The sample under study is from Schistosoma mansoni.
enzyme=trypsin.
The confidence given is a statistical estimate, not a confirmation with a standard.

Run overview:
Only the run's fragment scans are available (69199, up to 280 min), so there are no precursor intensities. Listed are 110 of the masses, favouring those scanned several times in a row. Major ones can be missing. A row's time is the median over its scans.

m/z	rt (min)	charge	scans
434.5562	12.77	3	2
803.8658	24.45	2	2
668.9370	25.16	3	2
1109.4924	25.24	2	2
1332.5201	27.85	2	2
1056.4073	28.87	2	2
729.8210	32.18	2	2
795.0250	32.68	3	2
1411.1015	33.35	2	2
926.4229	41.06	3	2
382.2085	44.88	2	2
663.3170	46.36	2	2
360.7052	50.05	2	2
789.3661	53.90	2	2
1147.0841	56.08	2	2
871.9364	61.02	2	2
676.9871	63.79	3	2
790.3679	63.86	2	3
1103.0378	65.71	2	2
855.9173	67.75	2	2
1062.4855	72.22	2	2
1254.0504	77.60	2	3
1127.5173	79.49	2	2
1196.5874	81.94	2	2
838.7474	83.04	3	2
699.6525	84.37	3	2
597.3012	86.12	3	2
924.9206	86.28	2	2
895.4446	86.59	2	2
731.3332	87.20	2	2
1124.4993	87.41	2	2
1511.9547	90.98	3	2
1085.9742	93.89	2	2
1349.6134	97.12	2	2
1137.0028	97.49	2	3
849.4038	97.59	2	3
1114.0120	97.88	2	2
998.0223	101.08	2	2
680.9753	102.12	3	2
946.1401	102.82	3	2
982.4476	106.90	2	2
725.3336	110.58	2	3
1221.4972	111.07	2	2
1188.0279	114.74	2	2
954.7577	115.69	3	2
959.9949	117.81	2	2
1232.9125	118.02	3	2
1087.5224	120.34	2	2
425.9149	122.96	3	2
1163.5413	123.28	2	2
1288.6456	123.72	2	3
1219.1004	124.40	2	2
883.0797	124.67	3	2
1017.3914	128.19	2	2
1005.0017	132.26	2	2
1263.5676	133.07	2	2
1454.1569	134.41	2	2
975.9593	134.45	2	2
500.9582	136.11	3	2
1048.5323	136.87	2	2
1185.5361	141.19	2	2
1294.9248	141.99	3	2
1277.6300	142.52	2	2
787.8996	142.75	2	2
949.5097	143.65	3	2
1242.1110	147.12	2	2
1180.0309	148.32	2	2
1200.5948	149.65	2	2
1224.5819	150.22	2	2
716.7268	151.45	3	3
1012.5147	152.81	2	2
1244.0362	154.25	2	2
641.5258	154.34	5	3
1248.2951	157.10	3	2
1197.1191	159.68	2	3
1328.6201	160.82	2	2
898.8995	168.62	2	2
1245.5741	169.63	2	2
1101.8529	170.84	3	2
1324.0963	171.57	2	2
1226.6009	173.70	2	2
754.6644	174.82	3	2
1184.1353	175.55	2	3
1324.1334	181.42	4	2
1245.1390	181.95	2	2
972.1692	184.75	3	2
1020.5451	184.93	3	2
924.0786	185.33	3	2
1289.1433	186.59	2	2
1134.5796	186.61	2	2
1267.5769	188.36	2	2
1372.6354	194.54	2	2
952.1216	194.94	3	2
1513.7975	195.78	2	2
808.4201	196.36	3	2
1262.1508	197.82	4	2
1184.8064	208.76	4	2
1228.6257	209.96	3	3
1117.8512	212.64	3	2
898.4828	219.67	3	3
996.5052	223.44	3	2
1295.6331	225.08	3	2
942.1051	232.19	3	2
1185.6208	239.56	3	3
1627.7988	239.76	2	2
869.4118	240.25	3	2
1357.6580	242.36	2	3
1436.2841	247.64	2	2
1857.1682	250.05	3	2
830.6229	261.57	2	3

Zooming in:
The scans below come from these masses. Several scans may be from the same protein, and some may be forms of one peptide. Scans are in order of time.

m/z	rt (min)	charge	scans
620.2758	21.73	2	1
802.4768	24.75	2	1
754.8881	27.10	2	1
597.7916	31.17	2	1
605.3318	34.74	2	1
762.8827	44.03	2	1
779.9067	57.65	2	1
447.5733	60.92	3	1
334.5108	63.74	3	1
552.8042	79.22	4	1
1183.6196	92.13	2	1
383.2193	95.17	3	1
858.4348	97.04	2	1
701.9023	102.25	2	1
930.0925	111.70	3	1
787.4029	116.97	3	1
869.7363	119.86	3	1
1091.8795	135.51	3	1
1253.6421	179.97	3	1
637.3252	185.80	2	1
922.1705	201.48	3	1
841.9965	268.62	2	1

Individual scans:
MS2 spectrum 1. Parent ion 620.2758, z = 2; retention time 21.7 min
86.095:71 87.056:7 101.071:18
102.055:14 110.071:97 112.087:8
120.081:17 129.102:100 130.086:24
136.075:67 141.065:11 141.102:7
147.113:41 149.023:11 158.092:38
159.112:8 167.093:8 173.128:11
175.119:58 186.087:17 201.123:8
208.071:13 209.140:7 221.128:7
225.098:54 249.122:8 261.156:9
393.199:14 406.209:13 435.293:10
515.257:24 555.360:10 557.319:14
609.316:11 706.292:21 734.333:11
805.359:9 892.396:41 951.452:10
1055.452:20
Ion assignments:
86.095	L/I immonium
102.055	E immonium
110.071	H immonium
120.081	F immonium
129.102	y1-18
130.086	y1-17
147.113	y1
201.123	y2-17
225.098	b2
Top candidate: SHM[+15.9949]FIEC[+57.0215]TAK
Confidence: 60%
From: Putative collagen alpha-1(V) chain (G4V8A8), if the peptide is right

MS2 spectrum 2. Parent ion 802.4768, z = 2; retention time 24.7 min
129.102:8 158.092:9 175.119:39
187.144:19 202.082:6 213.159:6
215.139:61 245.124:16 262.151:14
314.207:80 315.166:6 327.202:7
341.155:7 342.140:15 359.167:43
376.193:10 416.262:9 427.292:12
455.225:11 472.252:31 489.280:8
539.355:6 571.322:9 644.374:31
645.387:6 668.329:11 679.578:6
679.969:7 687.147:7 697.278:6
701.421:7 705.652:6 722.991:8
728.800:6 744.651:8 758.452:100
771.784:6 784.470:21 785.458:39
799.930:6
Ion assignments: nothing assigned
Top candidate: not identified

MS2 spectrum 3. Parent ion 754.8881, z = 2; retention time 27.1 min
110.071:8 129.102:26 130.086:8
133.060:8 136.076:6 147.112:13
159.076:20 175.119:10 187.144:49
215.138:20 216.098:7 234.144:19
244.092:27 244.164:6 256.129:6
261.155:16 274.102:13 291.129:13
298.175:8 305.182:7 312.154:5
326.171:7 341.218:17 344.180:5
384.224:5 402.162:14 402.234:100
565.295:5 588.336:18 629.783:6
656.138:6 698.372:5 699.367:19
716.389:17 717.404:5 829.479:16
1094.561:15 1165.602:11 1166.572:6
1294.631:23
Ion assignments:
129.102	y1-18
130.086	y1-17
136.076	Y immonium
147.112	y1
187.144	a2
215.138	b2
305.182	y3
326.171	b3-18
344.180	b3
565.295	y5
1094.561	y10
1165.602	y11
1294.631	y12
Top candidate: TIEAGTNTRPYTGK
Confidence: 90%
From: Alanine--tRNA ligase (G4VNT2)

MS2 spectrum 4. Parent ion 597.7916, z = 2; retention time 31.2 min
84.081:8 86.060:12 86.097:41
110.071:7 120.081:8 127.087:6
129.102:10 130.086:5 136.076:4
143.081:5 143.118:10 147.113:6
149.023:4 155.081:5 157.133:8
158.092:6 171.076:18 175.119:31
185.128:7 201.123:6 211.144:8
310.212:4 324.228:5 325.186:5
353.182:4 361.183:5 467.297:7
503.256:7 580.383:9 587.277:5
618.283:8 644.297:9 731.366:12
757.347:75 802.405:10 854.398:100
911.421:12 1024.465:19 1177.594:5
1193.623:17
Ion assignments:
86.097	L/I immonium
127.087	int GP-28
143.081	int P[+15.9949]G-28
143.118	a2
155.081	int GP
158.092	y1-17
171.076	int P[+15.9949]G
175.119	y1
361.183	y3
587.277	y5
644.297	y6
757.347	y7
854.398	y8
911.421	y9
1024.465	y10
Top candidate: GLP[+15.9949]GPP[+15.9949]GPEGER
Confidence: 90%
From: Putative collagen alpha-1(V) chain (G4V8A8)

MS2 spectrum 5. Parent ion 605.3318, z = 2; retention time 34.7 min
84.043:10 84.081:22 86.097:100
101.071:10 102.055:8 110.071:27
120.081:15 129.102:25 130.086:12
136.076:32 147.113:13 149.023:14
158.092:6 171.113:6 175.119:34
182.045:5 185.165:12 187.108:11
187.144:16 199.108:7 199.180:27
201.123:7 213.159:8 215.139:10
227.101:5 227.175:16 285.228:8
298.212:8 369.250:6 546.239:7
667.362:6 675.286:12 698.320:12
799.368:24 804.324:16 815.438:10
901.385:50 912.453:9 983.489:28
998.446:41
Ion assignments:
86.097	L/I immonium
102.055	E immonium
110.071	H immonium
158.092	y1-17
175.119	y1
187.144	int LT-28
199.180	a2
215.139	int LT
227.175	b2
298.212	b3
698.320	y6
799.368	y7
912.453	y8
983.489	y9
Top candidate: IIALTGHEAER
Confidence: 99%
From: Alanine--tRNA ligase (G4VNT2)

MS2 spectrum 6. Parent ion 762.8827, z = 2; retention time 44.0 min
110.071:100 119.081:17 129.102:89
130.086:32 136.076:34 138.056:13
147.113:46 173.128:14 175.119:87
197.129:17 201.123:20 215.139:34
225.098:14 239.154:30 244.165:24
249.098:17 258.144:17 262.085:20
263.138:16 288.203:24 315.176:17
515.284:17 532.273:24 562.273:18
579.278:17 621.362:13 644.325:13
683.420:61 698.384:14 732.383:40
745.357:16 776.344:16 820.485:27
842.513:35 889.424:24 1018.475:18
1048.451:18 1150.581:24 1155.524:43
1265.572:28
Ion assignments:
110.071	H immonium
175.119	y1
262.085	b2
683.420	y6
820.485	y7
1150.581	y10
Top candidate: TC[+57.0215]LSNEHPLQVAR
Confidence: 90%
From: 26S proteasome regulatory subunit 7 (G4V969)

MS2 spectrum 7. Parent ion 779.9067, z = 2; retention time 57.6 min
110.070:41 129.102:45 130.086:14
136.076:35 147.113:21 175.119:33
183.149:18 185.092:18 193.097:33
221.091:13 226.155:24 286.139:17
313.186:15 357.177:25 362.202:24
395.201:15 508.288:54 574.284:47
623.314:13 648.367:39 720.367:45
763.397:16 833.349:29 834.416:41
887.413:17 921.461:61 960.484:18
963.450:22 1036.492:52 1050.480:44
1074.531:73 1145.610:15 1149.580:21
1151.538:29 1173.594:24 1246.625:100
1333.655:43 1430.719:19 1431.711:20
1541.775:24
Ion assignments:
175.119	y1
226.155	b2
286.139	int ADV
313.186	b3
648.367	y6
763.397	y7
921.461	y9
1036.492	y10
1149.580	y11
1246.625	y12
1333.655	y13
1430.719	y14
1431.711	y14 iso1
Top candidate: KPSPIDSADVSSLSR
Confidence: 99%
From: Golgi apparatus membrane protein TVP23 homolog (A0A3Q0KGA1)
Looks chimeric with: KLHEDLSHNVLVTM[+15.9949]EPDSGAK, charge 3, m/z 779.39; its peaks: y1 147.113, y4 362.202, b4 508.288, y6 574.284, b5 623.314, b8 960.484, y10 1050.480, b9 1074.531, b10 1173.594

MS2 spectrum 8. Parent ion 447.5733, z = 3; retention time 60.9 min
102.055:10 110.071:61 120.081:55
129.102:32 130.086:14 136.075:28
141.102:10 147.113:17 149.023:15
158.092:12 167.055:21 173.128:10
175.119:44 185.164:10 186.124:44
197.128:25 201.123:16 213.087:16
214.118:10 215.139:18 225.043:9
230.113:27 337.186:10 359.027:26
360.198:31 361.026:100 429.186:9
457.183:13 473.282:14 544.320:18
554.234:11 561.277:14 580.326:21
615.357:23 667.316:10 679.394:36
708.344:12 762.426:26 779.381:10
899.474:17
Ion assignments:
102.055	a1
110.071	H immonium
120.081	F immonium
158.092	y1-17
175.119	y1
215.139	a2
360.198	y3
473.282	y4
544.320	y5
561.277	b5-18
615.357	y6
708.344	b6-18
762.426	y7
779.381	b7-18
Top candidate: ELAQHFAAIANR
Confidence: 99%
From: Late endosomal/lysosomal adaptor and MAPK and MTOR activator 4 (G4V5W4)

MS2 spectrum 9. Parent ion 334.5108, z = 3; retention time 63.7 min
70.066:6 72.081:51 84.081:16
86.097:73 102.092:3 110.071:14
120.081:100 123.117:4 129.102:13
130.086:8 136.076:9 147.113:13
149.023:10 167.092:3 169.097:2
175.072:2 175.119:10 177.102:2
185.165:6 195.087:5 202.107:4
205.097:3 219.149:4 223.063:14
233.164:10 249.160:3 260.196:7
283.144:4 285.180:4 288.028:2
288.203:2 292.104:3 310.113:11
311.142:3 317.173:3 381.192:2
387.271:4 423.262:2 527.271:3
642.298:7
Ion assignments:
72.081	V immonium
84.081	K-17 immonium
86.097	L/I immonium
110.071	H immonium
120.081	F immonium
129.102	y1-18
130.086	y1-17
147.113	y1
167.092	int GH-28
195.087	int GH
233.164	a2
310.113	int DGH
527.271	y4
642.298	y5
Top candidate: FIVDGHWK
Confidence: 90%
From: 5'-AMP-activated protein kinase subunit beta-1 (A0A7D3V6C7)

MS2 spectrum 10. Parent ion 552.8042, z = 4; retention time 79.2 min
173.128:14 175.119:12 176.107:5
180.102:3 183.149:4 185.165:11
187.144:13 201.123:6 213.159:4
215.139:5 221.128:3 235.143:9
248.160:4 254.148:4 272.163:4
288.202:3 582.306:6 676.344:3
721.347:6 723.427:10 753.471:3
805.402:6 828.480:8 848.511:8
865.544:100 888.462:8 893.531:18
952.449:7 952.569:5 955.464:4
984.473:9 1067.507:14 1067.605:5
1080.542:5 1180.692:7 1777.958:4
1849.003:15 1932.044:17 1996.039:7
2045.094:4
Ion assignments:
175.119	y1
185.165	a2
187.144	int TL-28
213.159	b2
215.139	int TL
848.511	y8-17
865.544	y8
1777.958	y16
1849.003	y17
1932.044	y18-64
1996.039	y18
Top candidate: VLM[+15.9949]ATNRPDTLDPALVRPGR
Confidence: 90%
From: 26S proteasome regulatory subunit 7 (G4V969)

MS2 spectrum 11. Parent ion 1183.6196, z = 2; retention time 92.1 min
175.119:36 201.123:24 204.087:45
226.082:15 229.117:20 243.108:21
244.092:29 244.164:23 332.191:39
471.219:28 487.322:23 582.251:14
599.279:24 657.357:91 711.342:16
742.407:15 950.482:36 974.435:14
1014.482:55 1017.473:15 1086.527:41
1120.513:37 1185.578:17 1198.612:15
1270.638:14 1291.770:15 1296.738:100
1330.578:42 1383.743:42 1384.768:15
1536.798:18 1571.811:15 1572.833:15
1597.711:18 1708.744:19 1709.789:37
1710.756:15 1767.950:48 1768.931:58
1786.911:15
Ion assignments:
201.123	a2
229.117	b2
471.219	b4
487.322	y4
582.251	b5-17
599.279	b5
1296.738	y12
1383.743	y13
1571.811	y15
1767.950	y17
Top candidate: LDQNQPVSTSPTGVQNNVIQVK
Confidence: 90%
From: 5'-AMP-activated protein kinase subunit beta-1 (A0A7D3V6C7)

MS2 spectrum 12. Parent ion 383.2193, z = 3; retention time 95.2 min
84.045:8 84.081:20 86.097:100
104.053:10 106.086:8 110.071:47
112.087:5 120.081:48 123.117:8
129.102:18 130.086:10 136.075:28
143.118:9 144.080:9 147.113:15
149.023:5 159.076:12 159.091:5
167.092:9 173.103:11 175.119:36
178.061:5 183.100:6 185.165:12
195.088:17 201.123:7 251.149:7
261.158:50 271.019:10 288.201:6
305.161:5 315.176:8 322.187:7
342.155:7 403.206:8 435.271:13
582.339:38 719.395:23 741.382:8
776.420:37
Ion assignments:
86.097	L/I immonium
110.071	H immonium
112.087	R-17 immonium
120.081	F immonium
159.076	b2
167.092	int GH-28
175.119	y1
195.088	int GH
261.158	int FL
305.161	y2-17
322.187	y2
342.155	int GHF
435.271	y3
582.339	y4
719.395	y5
776.420	y6
Top candidate: SAVIGHFLFR via the M+1 peak
Confidence: 99%
From: Golgi apparatus membrane protein TVP23 homolog (A0A3Q0KGA1)

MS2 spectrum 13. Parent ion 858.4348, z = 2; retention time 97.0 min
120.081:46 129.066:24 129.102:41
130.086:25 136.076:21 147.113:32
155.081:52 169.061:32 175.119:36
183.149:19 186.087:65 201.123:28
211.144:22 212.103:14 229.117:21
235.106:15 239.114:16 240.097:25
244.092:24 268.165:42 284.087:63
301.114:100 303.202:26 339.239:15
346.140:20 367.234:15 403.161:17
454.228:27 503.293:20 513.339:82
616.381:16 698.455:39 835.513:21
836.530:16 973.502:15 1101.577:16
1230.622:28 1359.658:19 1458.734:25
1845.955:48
Ion assignments:
175.119	y1
239.114	b2-18
240.097	b2-17
503.293	y4
616.381	y5
1101.577	y9
1230.622	y10
1359.658	y11
1458.734	y12
Top candidate: QQVEEQDEIINTLR via the M+1 peak
Confidence: 90%
From: Kinesin heavy chain (A0A3Q0KBF8)

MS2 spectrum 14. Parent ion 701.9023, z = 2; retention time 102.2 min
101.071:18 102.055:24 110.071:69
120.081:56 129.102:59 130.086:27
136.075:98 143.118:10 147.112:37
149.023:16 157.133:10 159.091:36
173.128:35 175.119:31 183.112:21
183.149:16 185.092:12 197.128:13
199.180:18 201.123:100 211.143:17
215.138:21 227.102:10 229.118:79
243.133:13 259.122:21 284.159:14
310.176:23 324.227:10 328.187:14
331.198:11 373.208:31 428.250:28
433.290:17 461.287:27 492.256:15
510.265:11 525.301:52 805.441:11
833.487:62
Ion assignments:
102.055	a1
110.071	H immonium
129.102	y1-18
130.086	y1-17
147.112	y1
183.149	int LP-28
201.123	a2
211.143	int LP
215.138	int EL-28
227.102	int PE
229.118	b2
243.133	int EL
310.176	b3-18
324.227	int LPL
328.187	b3
373.208	y3
461.287	int PLLH
492.256	y4-18
510.265	y4
833.487	y7
Top candidate: EVVELPLLHPEK
Confidence: 99%
From: 26S proteasome regulatory subunit 7 (G4V969)

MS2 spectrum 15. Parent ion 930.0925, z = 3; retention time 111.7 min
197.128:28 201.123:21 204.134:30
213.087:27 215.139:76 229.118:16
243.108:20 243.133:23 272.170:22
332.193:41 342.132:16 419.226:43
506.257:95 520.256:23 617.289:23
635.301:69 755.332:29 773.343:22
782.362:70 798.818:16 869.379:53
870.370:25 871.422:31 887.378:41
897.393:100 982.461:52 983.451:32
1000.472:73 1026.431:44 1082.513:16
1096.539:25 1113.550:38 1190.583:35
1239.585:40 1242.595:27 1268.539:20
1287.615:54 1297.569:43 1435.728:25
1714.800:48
Ion assignments:
201.123	a2
229.118	b2
520.256	y5
1297.569	y12
Top candidate: IDPSVTM[+15.9949]MQVEDKPDVTYSDVGGC[+57.0215]K via the M+1 peak
Confidence: 30%
Other contenders: IDPSVTMM[+15.9949]QVEDKPDVTYSDVGGC[+57.0215]K via the M+1 peak [20%]; IDP[+15.9949]SVTMMQVEDKPDVTYSDVGGC[+57.0215]K via the M+1 peak [5%]
Same sequence; the site is what is uncertain.
From: 26S proteasome regulatory subunit 7 (G4V969), if the peptide is right

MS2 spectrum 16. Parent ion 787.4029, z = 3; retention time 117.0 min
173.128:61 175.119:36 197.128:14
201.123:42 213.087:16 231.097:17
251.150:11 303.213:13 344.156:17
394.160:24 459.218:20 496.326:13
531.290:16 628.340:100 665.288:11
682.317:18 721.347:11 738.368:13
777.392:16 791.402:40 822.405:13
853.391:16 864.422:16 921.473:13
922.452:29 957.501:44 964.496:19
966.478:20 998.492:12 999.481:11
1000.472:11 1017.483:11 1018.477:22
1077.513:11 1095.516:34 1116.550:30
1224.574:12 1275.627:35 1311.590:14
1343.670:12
Ion assignments:
496.326	y4
665.288	b6-17
682.317	b6
777.392	b7-18
864.422	b8-18
1116.550	b10
Top candidate: LPDNQNISYADTYQQLHLVK
Confidence: 60%
From: Late endosomal/lysosomal adaptor and MAPK and MTOR activator 4 (G4V5W4), if the peptide is right

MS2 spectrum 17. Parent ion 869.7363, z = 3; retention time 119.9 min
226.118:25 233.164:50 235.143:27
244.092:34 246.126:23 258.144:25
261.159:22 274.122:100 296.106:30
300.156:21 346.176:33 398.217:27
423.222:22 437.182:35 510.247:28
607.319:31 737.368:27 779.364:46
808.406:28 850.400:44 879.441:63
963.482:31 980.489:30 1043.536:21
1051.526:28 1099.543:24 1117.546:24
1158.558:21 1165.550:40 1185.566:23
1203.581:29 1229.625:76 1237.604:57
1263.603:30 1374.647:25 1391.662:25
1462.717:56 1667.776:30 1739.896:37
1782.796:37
Ion assignments: nothing assigned
Top candidate: not identified

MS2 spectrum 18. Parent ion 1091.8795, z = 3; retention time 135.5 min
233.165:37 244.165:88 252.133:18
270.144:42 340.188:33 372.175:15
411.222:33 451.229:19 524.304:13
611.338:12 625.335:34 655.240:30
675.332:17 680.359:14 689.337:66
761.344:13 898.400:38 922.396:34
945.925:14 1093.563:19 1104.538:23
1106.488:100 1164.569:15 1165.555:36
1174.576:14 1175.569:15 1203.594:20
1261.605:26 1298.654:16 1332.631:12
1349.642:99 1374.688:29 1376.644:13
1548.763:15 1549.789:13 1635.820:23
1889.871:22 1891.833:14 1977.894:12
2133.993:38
Ion assignments:
233.165	a2
244.165	y2
252.133	int PAT-18
270.144	int PAT
340.188	int PLE
372.175	y7-18^2
411.222	int PLEA
524.304	int PLEAL
611.338	int PLEALS
675.332	y13^2
761.344	y7
898.400	y8
1165.555	y11
1332.631	y13-17
1349.642	y13
1549.789	y15
2133.993	y22
Top candidate: FIPATPLEALSPQTGSGGSLPSPAVHNSSNDPK
Confidence: 60%
From: 5'-AMP-activated protein kinase subunit beta-1 (A0A7D3V6C7), if the peptide is right

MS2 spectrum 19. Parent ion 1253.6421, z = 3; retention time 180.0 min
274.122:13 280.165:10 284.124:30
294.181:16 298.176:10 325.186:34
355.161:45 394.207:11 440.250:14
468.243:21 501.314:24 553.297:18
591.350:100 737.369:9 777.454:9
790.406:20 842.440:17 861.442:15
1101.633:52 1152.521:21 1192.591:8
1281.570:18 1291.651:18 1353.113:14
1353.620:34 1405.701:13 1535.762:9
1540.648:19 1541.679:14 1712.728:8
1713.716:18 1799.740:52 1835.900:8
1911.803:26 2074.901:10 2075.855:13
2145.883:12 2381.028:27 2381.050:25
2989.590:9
Ion assignments:
280.165	int VPT-18
294.181	y2
298.176	int VPT
325.186	int PNL
553.297	int PGLGLD
591.350	y5
777.454	y7
1101.633	y10
1192.591	b11
1291.651	b12
1405.701	b14
Top candidate: LYDSGGKPNLFVGGPGLGLDISEENQPVQSVPTVFK
Confidence: 60%
From: 5'-AMP-activated protein kinase subunit beta-1 (A0A7D3V6C7), if the peptide is right

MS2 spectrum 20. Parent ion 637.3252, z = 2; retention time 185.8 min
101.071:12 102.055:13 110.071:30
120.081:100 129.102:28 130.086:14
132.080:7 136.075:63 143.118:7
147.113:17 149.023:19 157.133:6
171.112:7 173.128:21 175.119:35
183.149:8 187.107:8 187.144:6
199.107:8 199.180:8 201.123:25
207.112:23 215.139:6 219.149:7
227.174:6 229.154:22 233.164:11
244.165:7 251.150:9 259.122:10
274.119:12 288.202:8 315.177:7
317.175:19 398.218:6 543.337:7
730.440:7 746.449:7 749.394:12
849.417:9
Ion assignments: nothing assigned
Top candidate: unknown

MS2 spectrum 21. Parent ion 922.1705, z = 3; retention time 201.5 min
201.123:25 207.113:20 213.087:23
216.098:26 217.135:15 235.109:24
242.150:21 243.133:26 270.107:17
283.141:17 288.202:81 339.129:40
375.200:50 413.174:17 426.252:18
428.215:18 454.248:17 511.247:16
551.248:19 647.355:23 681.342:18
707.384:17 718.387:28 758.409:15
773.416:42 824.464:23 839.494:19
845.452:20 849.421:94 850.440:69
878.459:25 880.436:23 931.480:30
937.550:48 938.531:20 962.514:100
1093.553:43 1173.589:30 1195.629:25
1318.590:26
Ion assignments:
216.098	int SAG
270.107	int PDG
375.200	y3
426.252	a4
454.248	b4
707.384	b7-18
773.416	y7
849.421	y17-17^2
931.480	y9
937.550	b9
Top candidate: LPGWLGTLVISPDGSVLQSAGELVNNK
Confidence: 60%
From: Late endosomal/lysosomal adaptor and MAPK and MTOR activator 4 (G4V5W4), if the peptide is right

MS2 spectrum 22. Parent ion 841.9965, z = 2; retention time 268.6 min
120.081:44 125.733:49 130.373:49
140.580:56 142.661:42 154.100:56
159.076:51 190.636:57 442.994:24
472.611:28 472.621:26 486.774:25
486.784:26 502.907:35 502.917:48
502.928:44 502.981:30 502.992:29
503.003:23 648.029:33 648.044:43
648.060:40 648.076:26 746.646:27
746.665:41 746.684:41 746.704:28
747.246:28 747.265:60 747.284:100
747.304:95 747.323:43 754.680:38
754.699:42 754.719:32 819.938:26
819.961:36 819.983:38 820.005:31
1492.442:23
Ion assignments: nothing assigned
Top candidate: not identified

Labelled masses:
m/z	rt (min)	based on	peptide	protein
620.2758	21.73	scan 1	SHM[+15.9949]FIEC[+57.0215]TAK (uncertain)	Putative collagen alpha-1(V) chain (G4V8A8), if the peptide is right
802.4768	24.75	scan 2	not assigned	-
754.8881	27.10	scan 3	TIEAGTNTRPYTGK	Alanine--tRNA ligase (G4VNT2)
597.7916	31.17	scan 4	GLP[+15.9949]GPP[+15.9949]GPEGER	Putative collagen alpha-1(V) chain (G4V8A8)
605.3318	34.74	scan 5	IIALTGHEAER	Alanine--tRNA ligase (G4VNT2)
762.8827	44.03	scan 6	TC[+57.0215]LSNEHPLQVAR	26S proteasome regulatory subunit 7 (G4V969)
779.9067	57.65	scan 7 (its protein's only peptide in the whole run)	KPSPIDSADVSSLSR	Golgi apparatus membrane protein TVP23 homolog (A0A3Q0KGA1) (rests on one peptide)
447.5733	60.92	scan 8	ELAQHFAAIANR	Late endosomal/lysosomal adaptor and MAPK and MTOR activator 4 (G4V5W4)
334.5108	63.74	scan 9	FIVDGHWK	5'-AMP-activated protein kinase subunit beta-1 (A0A7D3V6C7)
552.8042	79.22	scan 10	VLM[+15.9949]ATNRPDTLDPALVRPGR	26S proteasome regulatory subunit 7 (G4V969)
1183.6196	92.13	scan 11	LDQNQPVSTSPTGVQNNVIQVK	5'-AMP-activated protein kinase subunit beta-1 (A0A7D3V6C7)
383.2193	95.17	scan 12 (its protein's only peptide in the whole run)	SAVIGHFLFR via the M+1 peak	Golgi apparatus membrane protein TVP23 homolog (A0A3Q0KGA1) (rests on one peptide)
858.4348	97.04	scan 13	QQVEEQDEIINTLR via the M+1 peak	Kinesin heavy chain (A0A3Q0KBF8)
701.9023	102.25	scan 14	EVVELPLLHPEK	26S proteasome regulatory subunit 7 (G4V969)
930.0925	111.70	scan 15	IDPSVTM[+15.9949]MQVEDKPDVTYSDVGGC[+57.0215]K via the M+1 peak (only a guess)	26S proteasome regulatory subunit 7 (G4V969), if the peptide is right
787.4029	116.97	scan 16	LPDNQNISYADTYQQLHLVK (uncertain)	Late endosomal/lysosomal adaptor and MAPK and MTOR activator 4 (G4V5W4), if the peptide is right
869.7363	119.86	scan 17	not assigned	-
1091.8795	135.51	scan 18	FIPATPLEALSPQTGSGGSLPSPAVHNSSNDPK (uncertain)	5'-AMP-activated protein kinase subunit beta-1 (A0A7D3V6C7), if the peptide is right
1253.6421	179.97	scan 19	LYDSGGKPNLFVGGPGLGLDISEENQPVQSVPTVFK (uncertain)	5'-AMP-activated protein kinase subunit beta-1 (A0A7D3V6C7), if the peptide is right
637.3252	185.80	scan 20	not assigned	-
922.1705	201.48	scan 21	LPGWLGTLVISPDGSVLQSAGELVNNK (uncertain)	Late endosomal/lysosomal adaptor and MAPK and MTOR activator 4 (G4V5W4), if the peptide is right
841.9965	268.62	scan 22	not assigned	-

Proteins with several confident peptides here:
- Scans 3 and 5: 2 peptides of Alanine--tRNA ligase (G4VNT2). These scans cover residues 269-282 and 754-764 of its 980 residues.
- Scans 6, 10 and 14: 3 peptides of 26S proteasome regulatory subunit 7 (G4V969). These scans cover residues 85-97, 189-200 and 317-336 of its 433 residues. Scan 15 may belong here too.
- Scans 7 and 12: 2 peptides of Golgi apparatus membrane protein TVP23 homolog (A0A3Q0KGA1). These scans cover residues 32-41 and 107-121 of its 233 residues.
- Scans 9 and 11: 2 peptides of 5'-AMP-activated protein kinase subunit beta-1 (A0A7D3V6C7). These scans cover residues 146-175 of its 346 residues. Scans 18 and 19 may belong here too.